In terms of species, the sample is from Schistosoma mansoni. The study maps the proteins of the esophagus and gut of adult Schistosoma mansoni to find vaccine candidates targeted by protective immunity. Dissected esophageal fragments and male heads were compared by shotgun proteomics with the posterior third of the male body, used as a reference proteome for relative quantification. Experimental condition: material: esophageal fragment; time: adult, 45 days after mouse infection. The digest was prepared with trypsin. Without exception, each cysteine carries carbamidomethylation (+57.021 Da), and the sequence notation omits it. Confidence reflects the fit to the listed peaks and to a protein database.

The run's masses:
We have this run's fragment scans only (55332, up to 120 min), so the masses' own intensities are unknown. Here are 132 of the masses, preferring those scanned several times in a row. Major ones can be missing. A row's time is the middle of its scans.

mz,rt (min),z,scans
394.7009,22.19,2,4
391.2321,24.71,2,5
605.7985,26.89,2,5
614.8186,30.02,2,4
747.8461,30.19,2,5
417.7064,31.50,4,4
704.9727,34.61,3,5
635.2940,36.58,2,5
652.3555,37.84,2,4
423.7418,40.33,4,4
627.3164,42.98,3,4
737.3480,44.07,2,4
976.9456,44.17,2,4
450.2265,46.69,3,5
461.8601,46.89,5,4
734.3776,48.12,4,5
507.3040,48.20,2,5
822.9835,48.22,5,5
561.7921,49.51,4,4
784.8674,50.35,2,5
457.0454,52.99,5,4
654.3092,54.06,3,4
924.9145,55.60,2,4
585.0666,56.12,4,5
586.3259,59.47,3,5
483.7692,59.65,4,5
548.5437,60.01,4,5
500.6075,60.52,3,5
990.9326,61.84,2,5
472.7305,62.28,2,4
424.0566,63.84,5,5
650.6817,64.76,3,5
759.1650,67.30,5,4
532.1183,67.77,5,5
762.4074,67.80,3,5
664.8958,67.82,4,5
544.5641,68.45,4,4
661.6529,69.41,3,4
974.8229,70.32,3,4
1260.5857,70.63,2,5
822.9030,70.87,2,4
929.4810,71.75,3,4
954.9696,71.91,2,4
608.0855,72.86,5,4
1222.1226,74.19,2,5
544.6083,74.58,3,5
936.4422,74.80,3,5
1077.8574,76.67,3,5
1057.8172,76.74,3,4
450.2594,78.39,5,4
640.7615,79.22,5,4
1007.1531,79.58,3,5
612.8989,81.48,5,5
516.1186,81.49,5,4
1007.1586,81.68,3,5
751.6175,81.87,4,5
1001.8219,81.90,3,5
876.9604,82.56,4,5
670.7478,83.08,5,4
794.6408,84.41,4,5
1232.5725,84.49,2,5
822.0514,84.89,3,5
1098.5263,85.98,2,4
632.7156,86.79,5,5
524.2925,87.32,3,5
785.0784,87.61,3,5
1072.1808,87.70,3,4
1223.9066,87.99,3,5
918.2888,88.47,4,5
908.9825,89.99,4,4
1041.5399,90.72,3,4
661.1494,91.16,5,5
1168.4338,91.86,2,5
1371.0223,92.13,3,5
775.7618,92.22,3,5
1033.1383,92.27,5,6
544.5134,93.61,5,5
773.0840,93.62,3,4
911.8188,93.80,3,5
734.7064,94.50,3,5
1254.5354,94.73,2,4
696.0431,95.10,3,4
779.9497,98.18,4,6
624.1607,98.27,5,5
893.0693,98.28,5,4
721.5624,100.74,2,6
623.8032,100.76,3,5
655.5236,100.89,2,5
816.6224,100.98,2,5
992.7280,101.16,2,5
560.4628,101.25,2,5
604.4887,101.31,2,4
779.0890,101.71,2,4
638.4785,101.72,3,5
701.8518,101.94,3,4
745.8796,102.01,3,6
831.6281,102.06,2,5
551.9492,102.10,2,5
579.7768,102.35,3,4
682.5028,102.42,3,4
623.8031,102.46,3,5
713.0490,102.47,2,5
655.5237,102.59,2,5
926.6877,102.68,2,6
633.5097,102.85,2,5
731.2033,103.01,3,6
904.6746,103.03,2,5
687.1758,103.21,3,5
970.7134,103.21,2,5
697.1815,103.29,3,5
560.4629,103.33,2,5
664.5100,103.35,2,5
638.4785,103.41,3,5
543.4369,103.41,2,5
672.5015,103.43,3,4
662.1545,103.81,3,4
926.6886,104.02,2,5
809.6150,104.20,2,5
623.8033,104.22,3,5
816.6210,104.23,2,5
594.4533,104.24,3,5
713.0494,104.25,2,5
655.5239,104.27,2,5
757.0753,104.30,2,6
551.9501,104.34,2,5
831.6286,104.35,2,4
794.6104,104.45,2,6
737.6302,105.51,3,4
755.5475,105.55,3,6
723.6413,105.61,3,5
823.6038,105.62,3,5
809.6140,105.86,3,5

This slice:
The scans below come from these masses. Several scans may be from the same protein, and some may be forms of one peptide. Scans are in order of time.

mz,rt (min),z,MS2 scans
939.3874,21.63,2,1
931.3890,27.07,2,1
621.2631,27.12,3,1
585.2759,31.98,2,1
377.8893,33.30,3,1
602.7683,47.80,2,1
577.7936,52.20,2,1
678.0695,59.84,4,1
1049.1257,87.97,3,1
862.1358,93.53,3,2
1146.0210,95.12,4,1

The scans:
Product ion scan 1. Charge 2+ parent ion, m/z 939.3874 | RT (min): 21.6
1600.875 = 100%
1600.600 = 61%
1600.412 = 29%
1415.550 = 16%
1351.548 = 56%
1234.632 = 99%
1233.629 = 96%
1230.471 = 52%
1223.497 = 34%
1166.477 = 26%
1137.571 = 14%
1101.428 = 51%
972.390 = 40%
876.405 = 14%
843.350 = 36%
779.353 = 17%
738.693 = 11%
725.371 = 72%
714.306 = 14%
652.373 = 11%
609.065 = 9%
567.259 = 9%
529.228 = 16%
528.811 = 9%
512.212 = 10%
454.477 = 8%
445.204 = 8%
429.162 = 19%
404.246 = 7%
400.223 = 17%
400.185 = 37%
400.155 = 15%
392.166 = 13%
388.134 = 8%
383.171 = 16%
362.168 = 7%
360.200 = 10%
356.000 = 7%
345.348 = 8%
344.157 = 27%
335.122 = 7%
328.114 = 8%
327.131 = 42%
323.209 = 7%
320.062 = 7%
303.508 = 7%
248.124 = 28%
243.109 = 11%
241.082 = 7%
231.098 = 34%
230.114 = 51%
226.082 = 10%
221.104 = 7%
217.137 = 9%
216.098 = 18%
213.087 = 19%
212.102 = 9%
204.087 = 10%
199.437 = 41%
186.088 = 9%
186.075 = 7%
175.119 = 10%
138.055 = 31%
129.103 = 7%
Possible peptides:
- MIM(+15.99)HGQEEEEGQTNQT, 0.85
- M(+15.99)IMHGQEEEEGQTNQT, 0.15
The peaks do not settle the modification site.
Protein: Myosin regulatory light chain ef-hand protein (A0A5K4FCT1)
Explained peaks (first sequence):
1600.875 = 100% <unassigned>
1600.600 = 61% <unassigned>
1600.412 = 29% <unassigned>
1415.550 = 16% <b12+>
1351.548 = 56% <b12-CH4SO+>
1234.632 = 99% <unassigned>
1233.629 = 96% <unassigned>
1230.471 = 52% <b10+>
1223.497 = 34% <b11-CH4SO+>
1166.477 = 26% <b10-CH4SO+>
1137.571 = 14% <unassigned>
1101.428 = 51% <b9+>
972.390 = 40% <b8+>
876.405 = 14% <unassigned>
843.350 = 36% <b7+>
779.353 = 17% <b7-CH4SO+>
738.693 = 11% <unassigned>
725.371 = 72% <unassigned>
714.306 = 14% <b6+>
652.373 = 11% <unassigned>
609.065 = 9% <unassigned>
567.259 = 9% <unassigned>
529.228 = 16% <b4+>
528.811 = 9% <unassigned>
512.212 = 10% <unassigned>
454.477 = 8% <unassigned>
445.204 = 8% <y4-H2O+>
429.162 = 19% <unassigned>
404.246 = 7% <unassigned>
400.223 = 17% <unassigned>
400.185 = 37% <unassigned>
400.155 = 15% <unassigned>
392.166 = 13% <b3+>
388.134 = 8% <EEE internal>
383.171 = 16% <unassigned>
362.168 = 7% <y3+>
360.200 = 10% <unassigned>
356.000 = 7% <unassigned>
345.348 = 8% <unassigned>
344.157 = 27% <y3-H2O+>
335.122 = 7% <unassigned>
328.114 = 8% <unassigned>
327.131 = 42% <unassigned>
323.209 = 7% <unassigned>
320.062 = 7% <unassigned>
303.508 = 7% <unassigned>
248.124 = 28% <y2+>
243.109 = 11% <unassigned>
241.082 = 7% <unassigned>
231.098 = 34% <y2-NH3+>
230.114 = 51% <y2-H2O+>
226.082 = 10% <unassigned>
221.104 = 7% <unassigned>
217.137 = 9% <a2+>
216.098 = 18% <unassigned>
213.087 = 19% <unassigned>
212.102 = 9% <unassigned>
204.087 = 10% <unassigned>
199.437 = 41% <unassigned>
186.088 = 9% <unassigned>
186.075 = 7% <unassigned>
175.119 = 10% <unassigned>
138.055 = 31% <unassigned>
129.103 = 7% <unassigned>
Probable co-eluting peptide: SPNTENPPKADHLDANR [z=2] - 175.119 (y1+); 360.200 (y3+); 400.185 (b4+); 725.371 (y6+); 1233.629 (y11+)

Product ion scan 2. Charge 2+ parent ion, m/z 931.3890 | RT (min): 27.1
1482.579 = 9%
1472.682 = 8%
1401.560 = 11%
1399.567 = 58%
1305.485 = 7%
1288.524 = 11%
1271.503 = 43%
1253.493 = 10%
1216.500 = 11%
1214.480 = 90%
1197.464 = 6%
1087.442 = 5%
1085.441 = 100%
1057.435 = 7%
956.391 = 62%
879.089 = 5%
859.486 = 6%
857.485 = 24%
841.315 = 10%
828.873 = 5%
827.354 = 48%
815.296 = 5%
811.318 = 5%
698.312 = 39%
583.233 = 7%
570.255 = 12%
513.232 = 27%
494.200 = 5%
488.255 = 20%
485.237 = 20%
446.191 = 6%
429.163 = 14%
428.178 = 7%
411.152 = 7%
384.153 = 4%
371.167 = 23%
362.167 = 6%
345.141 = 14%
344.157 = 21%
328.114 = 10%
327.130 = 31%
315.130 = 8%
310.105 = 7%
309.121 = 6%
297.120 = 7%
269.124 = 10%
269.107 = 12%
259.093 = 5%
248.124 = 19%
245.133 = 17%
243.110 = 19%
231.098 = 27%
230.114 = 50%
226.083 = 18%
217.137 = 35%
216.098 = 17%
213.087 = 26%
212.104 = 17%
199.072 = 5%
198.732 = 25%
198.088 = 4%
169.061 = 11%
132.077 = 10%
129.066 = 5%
Compared with scan 1, this peptide measures about 16.00 Da lighter. Recurring here: that scan's y2+ and y3+. Moved by the same mass: scan 1's b4+ to 513.232, b6+ to 698.312, b7+ to 827.354, b8+ to 956.391, b9+ to 1085.441.
Possible peptides:
- MIMHGQEEEEGQTNQT, 0.99
Protein: Myosin regulatory light chain ef-hand protein (A0A5K4FCT1)
Explained peaks:
1482.579 = 9% <unassigned>
1472.682 = 8% <unassigned>
1401.560 = 11% <unassigned>
1399.567 = 58% <b12+>
1305.485 = 7% <unassigned>
1288.524 = 11% <unassigned>
1271.503 = 43% <b11+>
1253.493 = 10% <b11-H2O+>
1216.500 = 11% <unassigned>
1214.480 = 90% <b10+>
1197.464 = 6% <b10-NH3+>
1087.442 = 5% <unassigned>
1085.441 = 100% <b9+>
1057.435 = 7% <unassigned>
956.391 = 62% <b8+>
879.089 = 5% <unassigned>
859.486 = 6% <unassigned>
857.485 = 24% <unassigned>
841.315 = 10% <unassigned>
828.873 = 5% <unassigned>
827.354 = 48% <b7+>
815.296 = 5% <unassigned>
811.318 = 5% <unassigned>
698.312 = 39% <b6+>
583.233 = 7% <unassigned>
570.255 = 12% <b5+>
513.232 = 27% <b4+>
494.200 = 5% <unassigned>
488.255 = 20% <unassigned>
485.237 = 20% <a4+>
446.191 = 6% <y4-NH3+>
429.163 = 14% <unassigned>
428.178 = 7% <unassigned>
411.152 = 7% <unassigned>
384.153 = 4% <unassigned>
371.167 = 23% <unassigned>
362.167 = 6% <y3+>
345.141 = 14% <y3-NH3+>
344.157 = 21% <y3-H2O+>
328.114 = 10% <unassigned>
327.130 = 31% <unassigned>
315.130 = 8% <GQE internal>
310.105 = 7% <unassigned>
309.121 = 6% <unassigned>
297.120 = 7% <GQE-H2O internal>
269.124 = 10% <unassigned>
269.107 = 12% <MH internal>
259.093 = 5% <EE internal>
248.124 = 19% <y2+>
245.133 = 17% <b2+>
243.110 = 19% <NQ internal>
231.098 = 27% <y2-NH3+>
230.114 = 50% <y2-H2O+>
226.083 = 18% <unassigned>
217.137 = 35% <a2+>
216.098 = 17% <TN internal>
213.087 = 26% <unassigned>
212.104 = 17% <unassigned>
199.072 = 5% <unassigned>
198.732 = 25% <unassigned>
198.088 = 4% <TN-H2O internal>
169.061 = 11% <unassigned>
132.077 = 10% <unassigned>
129.066 = 5% <unassigned>

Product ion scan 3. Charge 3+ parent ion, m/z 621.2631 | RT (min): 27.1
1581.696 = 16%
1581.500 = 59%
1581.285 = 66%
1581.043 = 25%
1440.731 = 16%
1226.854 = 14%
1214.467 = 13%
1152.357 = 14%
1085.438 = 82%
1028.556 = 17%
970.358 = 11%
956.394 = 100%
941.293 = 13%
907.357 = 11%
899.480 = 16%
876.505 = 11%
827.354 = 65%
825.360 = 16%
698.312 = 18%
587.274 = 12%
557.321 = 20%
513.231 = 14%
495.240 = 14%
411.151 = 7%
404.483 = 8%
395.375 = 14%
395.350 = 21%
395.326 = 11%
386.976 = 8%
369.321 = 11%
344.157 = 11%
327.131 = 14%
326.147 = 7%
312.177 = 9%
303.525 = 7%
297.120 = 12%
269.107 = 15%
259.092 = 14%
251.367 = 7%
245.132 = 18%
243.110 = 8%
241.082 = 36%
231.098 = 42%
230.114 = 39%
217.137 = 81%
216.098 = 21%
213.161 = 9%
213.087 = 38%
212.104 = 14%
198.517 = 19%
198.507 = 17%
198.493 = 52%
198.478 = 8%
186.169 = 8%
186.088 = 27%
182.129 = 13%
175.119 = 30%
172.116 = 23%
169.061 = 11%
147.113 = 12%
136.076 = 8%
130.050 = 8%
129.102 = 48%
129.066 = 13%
Same neutral mass as scan 2, at another charge and at about the same time. Recurring here: that scan's b2+, b4+, b6+, b7+, b8+ and b9+.
Possible peptides:
- MIMHGQEEEEGQTNQT, 0.90
Protein: Myosin regulatory light chain ef-hand protein (A0A5K4FCT1)
Explained peaks:
1581.696 = 16% <unassigned>
1581.500 = 59% <unassigned>
1581.285 = 66% <unassigned>
1581.043 = 25% <unassigned>
1440.731 = 16% <unassigned>
1226.854 = 14% <unassigned>
1214.467 = 13% <unassigned>
1152.357 = 14% <unassigned>
1085.438 = 82% <b9+>
1028.556 = 17% <unassigned>
970.358 = 11% <unassigned>
956.394 = 100% <b8+>
941.293 = 13% <unassigned>
907.357 = 11% <unassigned>
899.480 = 16% <unassigned>
876.505 = 11% <unassigned>
827.354 = 65% <b7+>
825.360 = 16% <unassigned>
698.312 = 18% <b6+>
587.274 = 12% <unassigned>
557.321 = 20% <unassigned>
513.231 = 14% <b4+>
495.240 = 14% <unassigned>
411.151 = 7% <unassigned>
404.483 = 8% <unassigned>
395.375 = 14% <unassigned>
395.350 = 21% <unassigned>
395.326 = 11% <unassigned>
386.976 = 8% <unassigned>
369.321 = 11% <unassigned>
344.157 = 11% <y3-H2O+>
327.131 = 14% <unassigned>
326.147 = 7% <unassigned>
312.177 = 9% <unassigned>
303.525 = 7% <unassigned>
297.120 = 12% <unassigned>
269.107 = 15% <unassigned>
259.092 = 14% <unassigned>
251.367 = 7% <unassigned>
245.132 = 18% <b2+>
243.110 = 8% <unassigned>
241.082 = 36% <unassigned>
231.098 = 42% <y2-NH3+>
230.114 = 39% <y2-H2O+>
217.137 = 81% <a2+>
216.098 = 21% <unassigned>
213.161 = 9% <unassigned>
213.087 = 38% <unassigned>
212.104 = 14% <unassigned>
198.517 = 19% <unassigned>
198.507 = 17% <unassigned>
198.493 = 52% <unassigned>
198.478 = 8% <unassigned>
186.169 = 8% <unassigned>
186.088 = 27% <unassigned>
182.129 = 13% <unassigned>
175.119 = 30% <unassigned>
172.116 = 23% <unassigned>
169.061 = 11% <unassigned>
147.113 = 12% <unassigned>
136.076 = 8% <unassigned>
130.050 = 8% <unassigned>
129.102 = 48% <unassigned>
129.066 = 13% <unassigned>

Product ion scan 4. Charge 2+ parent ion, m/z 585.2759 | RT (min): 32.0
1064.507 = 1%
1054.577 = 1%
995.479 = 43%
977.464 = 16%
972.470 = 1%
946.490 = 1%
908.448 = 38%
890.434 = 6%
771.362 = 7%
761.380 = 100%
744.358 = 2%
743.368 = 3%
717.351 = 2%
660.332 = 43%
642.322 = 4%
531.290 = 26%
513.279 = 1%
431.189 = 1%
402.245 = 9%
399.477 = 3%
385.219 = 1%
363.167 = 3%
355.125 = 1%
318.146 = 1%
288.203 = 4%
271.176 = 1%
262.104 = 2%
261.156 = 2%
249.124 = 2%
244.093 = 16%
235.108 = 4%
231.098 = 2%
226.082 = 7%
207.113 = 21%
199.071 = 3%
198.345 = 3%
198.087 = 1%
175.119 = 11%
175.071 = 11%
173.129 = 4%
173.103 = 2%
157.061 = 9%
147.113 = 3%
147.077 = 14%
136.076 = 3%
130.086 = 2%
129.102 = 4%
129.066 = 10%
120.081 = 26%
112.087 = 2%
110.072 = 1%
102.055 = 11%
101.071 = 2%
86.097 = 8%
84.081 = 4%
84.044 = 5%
Possible peptides:
- SSSFTEENLR, 0.99
Protein: Peptidase_M16 domain-containing protein (A0A5K4FD16)
Explained peaks:
1064.507 = 1% <y9-H2O+>
1054.577 = 1% <unassigned>
995.479 = 43% <y8+>
977.464 = 16% <y8-H2O+>
972.470 = 1% <unassigned>
946.490 = 1% <unassigned>
908.448 = 38% <y7+>
890.434 = 6% <y7-H2O+>
771.362 = 7% <unassigned>
761.380 = 100% <y6+>
744.358 = 2% <y6-NH3+>
743.368 = 3% <y6-H2O+>
717.351 = 2% <unassigned>
660.332 = 43% <y5+>
642.322 = 4% <y5-H2O+>
531.290 = 26% <y4+>
513.279 = 1% <y4-H2O+>
431.189 = 1% <unassigned>
402.245 = 9% <y3+>
399.477 = 3% <unassigned>
385.219 = 1% <y3-NH3+>
363.167 = 3% <unassigned>
355.125 = 1% <unassigned>
318.146 = 1% <unassigned>
288.203 = 4% <y2+>
271.176 = 1% <y2-NH3+>
262.104 = 2% <b3+>
261.156 = 2% <unassigned>
249.124 = 2% <FT internal>
244.093 = 16% <b3-H2O+>
235.108 = 4% <SF internal>
231.098 = 2% <TE internal>
226.082 = 7% <unassigned>
207.113 = 21% <SF-CO internal>
199.071 = 3% <unassigned>
198.345 = 3% <unassigned>
198.087 = 1% <unassigned>
175.119 = 11% <y1+>
175.071 = 11% <b2+>
173.129 = 4% <unassigned>
173.103 = 2% <unassigned>
157.061 = 9% <b2-H2O+>
147.113 = 3% <unassigned>
147.077 = 14% <a2+>
136.076 = 3% <unassigned>
130.086 = 2% <unassigned>
129.102 = 4% <unassigned>
129.066 = 10% <unassigned>
120.081 = 26% <imm(F)>
112.087 = 2% <imm(R-NH3)>
110.072 = 1% <unassigned>
102.055 = 11% <imm(E)>
101.071 = 2% <unassigned>
86.097 = 8% <imm(L/I)>
84.081 = 4% <unassigned>
84.044 = 5% <imm(E-H2O)>

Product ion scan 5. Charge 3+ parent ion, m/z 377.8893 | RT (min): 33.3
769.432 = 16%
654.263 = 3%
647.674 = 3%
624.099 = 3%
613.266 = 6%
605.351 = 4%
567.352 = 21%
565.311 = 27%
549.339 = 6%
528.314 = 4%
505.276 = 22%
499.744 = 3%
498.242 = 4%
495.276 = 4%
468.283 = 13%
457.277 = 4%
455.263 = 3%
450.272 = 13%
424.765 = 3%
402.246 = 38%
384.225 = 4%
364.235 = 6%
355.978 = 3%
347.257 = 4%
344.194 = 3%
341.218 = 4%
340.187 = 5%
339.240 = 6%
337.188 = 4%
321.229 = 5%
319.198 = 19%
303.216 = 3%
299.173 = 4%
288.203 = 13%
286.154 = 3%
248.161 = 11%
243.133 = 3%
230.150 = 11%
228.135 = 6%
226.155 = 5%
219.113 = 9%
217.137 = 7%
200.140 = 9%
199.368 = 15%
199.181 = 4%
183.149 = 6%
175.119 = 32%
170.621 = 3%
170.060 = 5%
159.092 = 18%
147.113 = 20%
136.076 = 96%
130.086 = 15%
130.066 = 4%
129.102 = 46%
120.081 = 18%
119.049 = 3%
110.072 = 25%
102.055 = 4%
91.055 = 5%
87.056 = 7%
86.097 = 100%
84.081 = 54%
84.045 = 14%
Possible peptides:
- KPIEVYNIR, 0.99
Protein: RNA 3'-terminal phosphate cyclase (A0A3Q0KMB7)
Explained peaks:
769.432 = 16% <unassigned>
654.263 = 3% <unassigned>
647.674 = 3% <unassigned>
624.099 = 3% <unassigned>
613.266 = 6% <unassigned>
605.351 = 4% <unassigned>
567.352 = 21% <b5+>
565.311 = 27% <y4+>
549.339 = 6% <b5-H2O+>
528.314 = 4% <unassigned>
505.276 = 22% <unassigned>
499.744 = 3% <unassigned>
498.242 = 4% <unassigned>
495.276 = 4% <unassigned>
468.283 = 13% <b4+>
457.277 = 4% <unassigned>
455.263 = 3% <unassigned>
450.272 = 13% <b4-H2O+>
424.765 = 3% <unassigned>
402.246 = 38% <y3+>
384.225 = 4% <unassigned>
364.235 = 6% <unassigned>
355.978 = 3% <unassigned>
347.257 = 4% <unassigned>
344.194 = 3% <unassigned>
341.218 = 4% <unassigned>
340.187 = 5% <PIE internal>
339.240 = 6% <b3+>
337.188 = 4% <unassigned>
321.229 = 5% <b3-H2O+>
319.198 = 19% <unassigned>
303.216 = 3% <unassigned>
299.173 = 4% <unassigned>
288.203 = 13% <y2+>
286.154 = 3% <unassigned>
248.161 = 11% <unassigned>
243.133 = 3% <IE internal>
230.150 = 11% <unassigned>
228.135 = 6% <NI internal>
226.155 = 5% <b2+>
219.113 = 9% <unassigned>
217.137 = 7% <unassigned>
200.140 = 9% <NI-CO internal>
199.368 = 15% <unassigned>
199.181 = 4% <unassigned>
183.149 = 6% <unassigned>
175.119 = 32% <y1+>
170.621 = 3% <unassigned>
170.060 = 5% <unassigned>
159.092 = 18% <unassigned>
147.113 = 20% <unassigned>
136.076 = 96% <imm(Y)>
130.086 = 15% <unassigned>
130.066 = 4% <unassigned>
129.102 = 46% <unassigned>
120.081 = 18% <unassigned>
119.049 = 3% <unassigned>
110.072 = 25% <unassigned>
102.055 = 4% <imm(E)>
91.055 = 5% <unassigned>
87.056 = 7% <imm(N)>
86.097 = 100% <imm(L/I)>
84.081 = 54% <imm(K-NH3)>
84.045 = 14% <imm(E-H2O)>

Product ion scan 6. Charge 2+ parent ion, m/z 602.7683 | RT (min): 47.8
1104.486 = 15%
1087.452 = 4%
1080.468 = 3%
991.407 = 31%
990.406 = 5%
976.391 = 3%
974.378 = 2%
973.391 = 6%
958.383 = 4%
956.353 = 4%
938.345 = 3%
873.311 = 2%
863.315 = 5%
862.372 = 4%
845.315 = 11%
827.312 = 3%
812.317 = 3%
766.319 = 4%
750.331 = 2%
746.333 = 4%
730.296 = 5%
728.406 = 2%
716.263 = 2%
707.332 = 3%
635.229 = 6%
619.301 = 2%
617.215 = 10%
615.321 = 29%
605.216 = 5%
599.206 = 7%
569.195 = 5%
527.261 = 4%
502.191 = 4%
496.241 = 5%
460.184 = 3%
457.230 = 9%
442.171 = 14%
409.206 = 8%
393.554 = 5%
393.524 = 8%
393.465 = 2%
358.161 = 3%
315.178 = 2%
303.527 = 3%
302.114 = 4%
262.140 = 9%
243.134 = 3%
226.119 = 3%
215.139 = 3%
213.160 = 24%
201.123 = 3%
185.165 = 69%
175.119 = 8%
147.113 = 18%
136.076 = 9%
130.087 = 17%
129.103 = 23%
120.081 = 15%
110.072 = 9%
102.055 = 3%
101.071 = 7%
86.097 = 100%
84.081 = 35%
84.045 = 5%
Possible peptides: no peptide assigned

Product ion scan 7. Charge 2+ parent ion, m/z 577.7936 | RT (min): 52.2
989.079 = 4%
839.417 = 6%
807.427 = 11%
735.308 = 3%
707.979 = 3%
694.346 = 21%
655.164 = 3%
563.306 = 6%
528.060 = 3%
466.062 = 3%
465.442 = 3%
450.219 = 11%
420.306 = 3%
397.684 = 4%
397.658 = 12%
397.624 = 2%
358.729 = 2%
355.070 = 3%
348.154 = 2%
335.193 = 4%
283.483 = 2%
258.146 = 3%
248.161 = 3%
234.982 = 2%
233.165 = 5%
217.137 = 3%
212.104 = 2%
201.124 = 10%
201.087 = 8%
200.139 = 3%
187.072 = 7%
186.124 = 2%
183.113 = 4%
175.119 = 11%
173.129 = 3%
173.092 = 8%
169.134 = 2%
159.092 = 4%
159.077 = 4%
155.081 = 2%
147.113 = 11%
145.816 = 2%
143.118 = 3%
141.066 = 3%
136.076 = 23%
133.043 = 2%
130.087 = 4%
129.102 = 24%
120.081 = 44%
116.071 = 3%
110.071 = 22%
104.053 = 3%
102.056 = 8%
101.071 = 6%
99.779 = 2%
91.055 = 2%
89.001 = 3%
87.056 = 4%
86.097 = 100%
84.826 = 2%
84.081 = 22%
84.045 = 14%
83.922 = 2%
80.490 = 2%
Possible peptides:
- EAFLMIDSTK, 0.99
Protein: Myosin regulatory light chain ef-hand protein (A0A5K4FCT1)
Explained peaks:
989.079 = 4% <unassigned>
839.417 = 6% <unassigned>
807.427 = 11% <y7+>
735.308 = 3% <unassigned>
707.979 = 3% <unassigned>
694.346 = 21% <y6+>
655.164 = 3% <unassigned>
563.306 = 6% <y5+>
528.060 = 3% <unassigned>
466.062 = 3% <unassigned>
465.442 = 3% <unassigned>
450.219 = 11% <y4+>
420.306 = 3% <unassigned>
397.684 = 4% <unassigned>
397.658 = 12% <unassigned>
397.624 = 2% <unassigned>
358.729 = 2% <unassigned>
355.070 = 3% <unassigned>
348.154 = 2% <b3+>
335.193 = 4% <y3+>
283.483 = 2% <unassigned>
258.146 = 3% <unassigned>
248.161 = 3% <y2+>
234.982 = 2% <unassigned>
233.165 = 5% <unassigned>
217.137 = 3% <unassigned>
212.104 = 2% <unassigned>
201.124 = 10% <unassigned>
201.087 = 8% <b2+>
200.139 = 3% <unassigned>
187.072 = 7% <unassigned>
186.124 = 2% <unassigned>
183.113 = 4% <unassigned>
175.119 = 11% <unassigned>
173.129 = 3% <unassigned>
173.092 = 8% <a2+>
169.134 = 2% <unassigned>
159.092 = 4% <unassigned>
159.077 = 4% <unassigned>
155.081 = 2% <unassigned>
147.113 = 11% <y1+>
145.816 = 2% <unassigned>
143.118 = 3% <unassigned>
141.066 = 3% <unassigned>
136.076 = 23% <unassigned>
133.043 = 2% <unassigned>
130.087 = 4% <y1-NH3+>
129.102 = 24% <y1-H2O+>
120.081 = 44% <imm(F)>
116.071 = 3% <unassigned>
110.071 = 22% <unassigned>
104.053 = 3% <imm(M)>
102.056 = 8% <a1+>
101.071 = 6% <unassigned>
99.779 = 2% <unassigned>
91.055 = 2% <unassigned>
89.001 = 3% <unassigned>
87.056 = 4% <unassigned>
86.097 = 100% <imm(L/I)>
84.826 = 2% <unassigned>
84.081 = 22% <imm(K-NH3)>
84.045 = 14% <imm(E-H2O)>
83.922 = 2% <unassigned>
80.490 = 2% <unassigned>

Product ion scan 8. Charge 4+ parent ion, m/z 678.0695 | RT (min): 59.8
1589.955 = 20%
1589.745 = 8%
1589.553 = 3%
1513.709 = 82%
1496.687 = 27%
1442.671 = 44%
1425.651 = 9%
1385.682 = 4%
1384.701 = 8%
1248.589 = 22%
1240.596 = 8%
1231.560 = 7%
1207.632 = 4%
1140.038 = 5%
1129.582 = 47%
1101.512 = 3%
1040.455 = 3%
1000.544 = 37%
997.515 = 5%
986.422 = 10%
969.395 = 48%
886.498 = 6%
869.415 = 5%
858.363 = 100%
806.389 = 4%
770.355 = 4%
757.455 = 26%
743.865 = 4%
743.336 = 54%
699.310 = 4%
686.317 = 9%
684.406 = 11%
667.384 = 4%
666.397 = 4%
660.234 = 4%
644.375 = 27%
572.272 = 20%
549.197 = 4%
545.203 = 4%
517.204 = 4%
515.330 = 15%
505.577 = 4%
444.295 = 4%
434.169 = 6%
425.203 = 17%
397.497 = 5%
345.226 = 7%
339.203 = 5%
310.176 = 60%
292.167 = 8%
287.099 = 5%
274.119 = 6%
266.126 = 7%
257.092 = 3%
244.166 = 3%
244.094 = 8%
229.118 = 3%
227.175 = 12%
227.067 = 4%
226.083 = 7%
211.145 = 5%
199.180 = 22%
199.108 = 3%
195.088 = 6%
Possible peptides:
- WSNEKVDELFHGAPIQDGNFDYK, 0.99
Protein: Myosin regulatory light chain ef-hand protein (A0A5K4FCT1)
Explained peaks:
1589.955 = 20% <unassigned>
1589.745 = 8% <unassigned>
1589.553 = 3% <unassigned>
1513.709 = 82% <b13+>
1496.687 = 27% <b13-NH3+>
1442.671 = 44% <b12+>
1425.651 = 9% <b12-NH3+>
1385.682 = 4% <unassigned>
1384.701 = 8% <unassigned>
1248.589 = 22% <b10+>
1240.596 = 8% <unassigned>
1231.560 = 7% <b10-NH3+>
1207.632 = 4% <unassigned>
1140.038 = 5% <unassigned>
1129.582 = 47% <unassigned>
1101.512 = 3% <b9+>
1040.455 = 3% <unassigned>
1000.544 = 37% <unassigned>
997.515 = 5% <unassigned>
986.422 = 10% <y8+>
969.395 = 48% <y8-NH3+>
886.498 = 6% <unassigned>
869.415 = 5% <unassigned>
858.363 = 100% <y7+>
806.389 = 4% <unassigned>
770.355 = 4% <unassigned>
757.455 = 26% <unassigned>
743.865 = 4% <unassigned>
743.336 = 54% <y6+>
699.310 = 4% <unassigned>
686.317 = 9% <y5+>
684.406 = 11% <unassigned>
667.384 = 4% <unassigned>
666.397 = 4% <unassigned>
660.234 = 4% <unassigned>
644.375 = 27% <unassigned>
572.272 = 20% <y4+>
549.197 = 4% <unassigned>
545.203 = 4% <unassigned>
517.204 = 4% <b4+>
515.330 = 15% <unassigned>
505.577 = 4% <unassigned>
444.295 = 4% <unassigned>
434.169 = 6% <DGNF internal>
425.203 = 17% <y3+>
397.497 = 5% <unassigned>
345.226 = 7% <unassigned>
339.203 = 5% <PIQ internal>
310.176 = 60% <y2+>
292.167 = 8% <y2-H2O+>
287.099 = 5% <DGN internal>
274.119 = 6% <b2+>
266.126 = 7% <HGA internal>
257.092 = 3% <unassigned>
244.166 = 3% <unassigned>
244.094 = 8% <NE internal>
229.118 = 3% <unassigned>
227.175 = 12% <unassigned>
227.067 = 4% <unassigned>
226.083 = 7% <NE-H2O internal>
211.145 = 5% <PI internal>
199.180 = 22% <unassigned>
199.108 = 3% <unassigned>
195.088 = 6% <HG internal>

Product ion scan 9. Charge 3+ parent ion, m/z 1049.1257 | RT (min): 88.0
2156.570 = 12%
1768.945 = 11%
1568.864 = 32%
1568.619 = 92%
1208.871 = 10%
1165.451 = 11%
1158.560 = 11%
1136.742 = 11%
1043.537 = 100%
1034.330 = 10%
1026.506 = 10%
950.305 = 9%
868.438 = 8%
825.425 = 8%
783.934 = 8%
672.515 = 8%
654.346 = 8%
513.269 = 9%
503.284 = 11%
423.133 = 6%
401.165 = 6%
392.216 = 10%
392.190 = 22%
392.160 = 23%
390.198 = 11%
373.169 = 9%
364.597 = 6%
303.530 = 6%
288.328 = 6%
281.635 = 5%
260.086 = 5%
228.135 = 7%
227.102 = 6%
Possible peptides:
- MMGCDPEETILNAFACFDPEGTGVINEK, 0.60
Protein: Myosin regulatory light chain ef-hand protein (A0A5K4FCT1), if the peptide is right
Explained peaks:
2156.570 = 12% <unassigned>
1768.945 = 11% <unassigned>
1568.864 = 32% <unassigned>
1568.619 = 92% <unassigned>
1208.871 = 10% <unassigned>
1165.451 = 11% <unassigned>
1158.560 = 11% <y11+>
1136.742 = 11% <unassigned>
1043.537 = 100% <y10+>
1034.330 = 10% <unassigned>
1026.506 = 10% <y10-NH3+>
950.305 = 9% <b8+>
868.438 = 8% <unassigned>
825.425 = 8% <unassigned>
783.934 = 8% <unassigned>
672.515 = 8% <unassigned>
654.346 = 8% <unassigned>
513.269 = 9% <y10-H2O++>
503.284 = 11% <y4+>
423.133 = 6% <CFD internal>
401.165 = 6% <unassigned>
392.216 = 10% <unassigned>
392.190 = 22% <unassigned>
392.160 = 23% <unassigned>
390.198 = 11% <y3+>
373.169 = 9% <y3-NH3+>
364.597 = 6% <unassigned>
303.530 = 6% <unassigned>
288.328 = 6% <unassigned>
281.635 = 5% <unassigned>
260.086 = 5% <unassigned>
228.135 = 7% <unassigned>
227.102 = 6% <unassigned>

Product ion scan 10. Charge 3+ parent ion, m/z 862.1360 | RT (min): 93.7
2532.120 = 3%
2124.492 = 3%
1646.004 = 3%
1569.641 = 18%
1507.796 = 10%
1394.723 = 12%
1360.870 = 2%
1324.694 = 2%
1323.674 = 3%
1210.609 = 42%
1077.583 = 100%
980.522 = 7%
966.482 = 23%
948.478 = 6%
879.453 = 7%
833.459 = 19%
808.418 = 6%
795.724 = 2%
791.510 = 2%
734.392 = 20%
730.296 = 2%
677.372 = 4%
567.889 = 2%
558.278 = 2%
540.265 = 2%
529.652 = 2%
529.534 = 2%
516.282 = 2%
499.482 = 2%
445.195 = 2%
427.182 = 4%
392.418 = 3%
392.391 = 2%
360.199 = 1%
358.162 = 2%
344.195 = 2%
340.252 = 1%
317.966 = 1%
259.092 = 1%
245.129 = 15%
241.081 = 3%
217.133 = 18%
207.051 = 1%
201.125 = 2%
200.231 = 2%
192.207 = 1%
Possible peptides:
- (+42.01)-SEVSLLHASPFIALPFVGAFVGQR, 0.99
Protein: Putative peripheral-type benzodiazepine receptor (G4VJX2)
Explained peaks:
2532.120 = 3% <unassigned>
2124.492 = 3% <unassigned>
1646.004 = 3% <unassigned>
1569.641 = 18% <unassigned>
1507.796 = 10% <b14+>
1394.723 = 12% <b13+>
1360.870 = 2% <unassigned>
1324.694 = 2% <unassigned>
1323.674 = 3% <b12+>
1210.609 = 42% <b11+>
1077.583 = 100% <y10+>
980.522 = 7% <y9+>
966.482 = 23% <b9+>
948.478 = 6% <b9-H2O+>
879.453 = 7% <b8+>
833.459 = 19% <y8+>
808.418 = 6% <b7+>
795.724 = 2% <unassigned>
791.510 = 2% <unassigned>
734.392 = 20% <y7+>
730.296 = 2% <unassigned>
677.372 = 4% <y6+>
567.889 = 2% <unassigned>
558.278 = 2% <b5+>
540.265 = 2% <b5-H2O+>
529.652 = 2% <unassigned>
529.534 = 2% <unassigned>
516.282 = 2% <unassigned>
499.482 = 2% <unassigned>
445.195 = 2% <b4+>
427.182 = 4% <b4-H2O+>
392.418 = 3% <unassigned>
392.391 = 2% <unassigned>
360.199 = 1% <y3+>
358.162 = 2% <b3+>
344.195 = 2% <PFV internal>
340.252 = 1% <unassigned>
317.966 = 1% <unassigned>
259.092 = 1% <b2+>
245.129 = 15% <PF internal>
241.081 = 3% <b2-H2O+>
217.133 = 18% <PF-CO internal>
207.051 = 1% <unassigned>
201.125 = 2% <unassigned>
200.231 = 2% <unassigned>
192.207 = 1% <unassigned>

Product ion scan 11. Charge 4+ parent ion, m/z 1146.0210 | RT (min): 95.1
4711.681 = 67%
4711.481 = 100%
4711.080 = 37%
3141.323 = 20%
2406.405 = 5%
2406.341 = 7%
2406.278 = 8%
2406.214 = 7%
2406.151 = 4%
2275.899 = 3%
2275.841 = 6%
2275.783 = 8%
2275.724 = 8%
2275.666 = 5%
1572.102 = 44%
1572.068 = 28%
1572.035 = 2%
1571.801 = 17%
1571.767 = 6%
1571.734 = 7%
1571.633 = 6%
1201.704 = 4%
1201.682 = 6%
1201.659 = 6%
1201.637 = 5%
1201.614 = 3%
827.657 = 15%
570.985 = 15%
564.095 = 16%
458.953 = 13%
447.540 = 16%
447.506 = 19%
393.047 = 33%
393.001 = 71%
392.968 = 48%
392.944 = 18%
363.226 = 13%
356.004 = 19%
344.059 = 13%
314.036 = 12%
Possible peptides: no peptide assigned

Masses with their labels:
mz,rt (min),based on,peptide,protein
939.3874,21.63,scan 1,MIM(+15.99)HGQEEEEGQTNQT (site uncertain),Myosin regulatory light chain ef-hand protein (A0A5K4FCT1)
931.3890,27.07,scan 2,MIMHGQEEEEGQTNQT,Myosin regulatory light chain ef-hand protein (A0A5K4FCT1)
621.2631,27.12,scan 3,MIMHGQEEEEGQTNQT,Myosin regulatory light chain ef-hand protein (A0A5K4FCT1)
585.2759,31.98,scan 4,SSSFTEENLR,Peptidase_M16 domain-containing protein (A0A5K4FD16)
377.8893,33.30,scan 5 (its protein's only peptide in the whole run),KPIEVYNIR,RNA 3'-terminal phosphate cyclase (A0A3Q0KMB7) (rests on one peptide)
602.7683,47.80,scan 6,unknown,-
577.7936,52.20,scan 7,EAFLMIDSTK,Myosin regulatory light chain ef-hand protein (A0A5K4FCT1)
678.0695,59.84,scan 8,WSNEKVDELFHGAPIQDGNFDYK,Myosin regulatory light chain ef-hand protein (A0A5K4FCT1)
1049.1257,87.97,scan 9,MMGCDPEETILNAFACFDPEGTGVINEK (uncertain),"Myosin regulatory light chain ef-hand protein (A0A5K4FCT1), if the peptide is right"
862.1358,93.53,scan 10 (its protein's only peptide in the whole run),(+42.01)-SEVSLLHASPFIALPFVGAFVGQR,Putative peripheral-type benzodiazepine receptor (G4VJX2) (rests on one peptide)
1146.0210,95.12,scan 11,unknown,-

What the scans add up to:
- Scans 1, 2, 3, 7 and 8: 3 peptides of Myosin regulatory light chain ef-hand protein (A0A5K4FCT1). These scans cover residues 35-44, 133-155 and 160-175 of its 175 residues. Scan 9 may belong here too.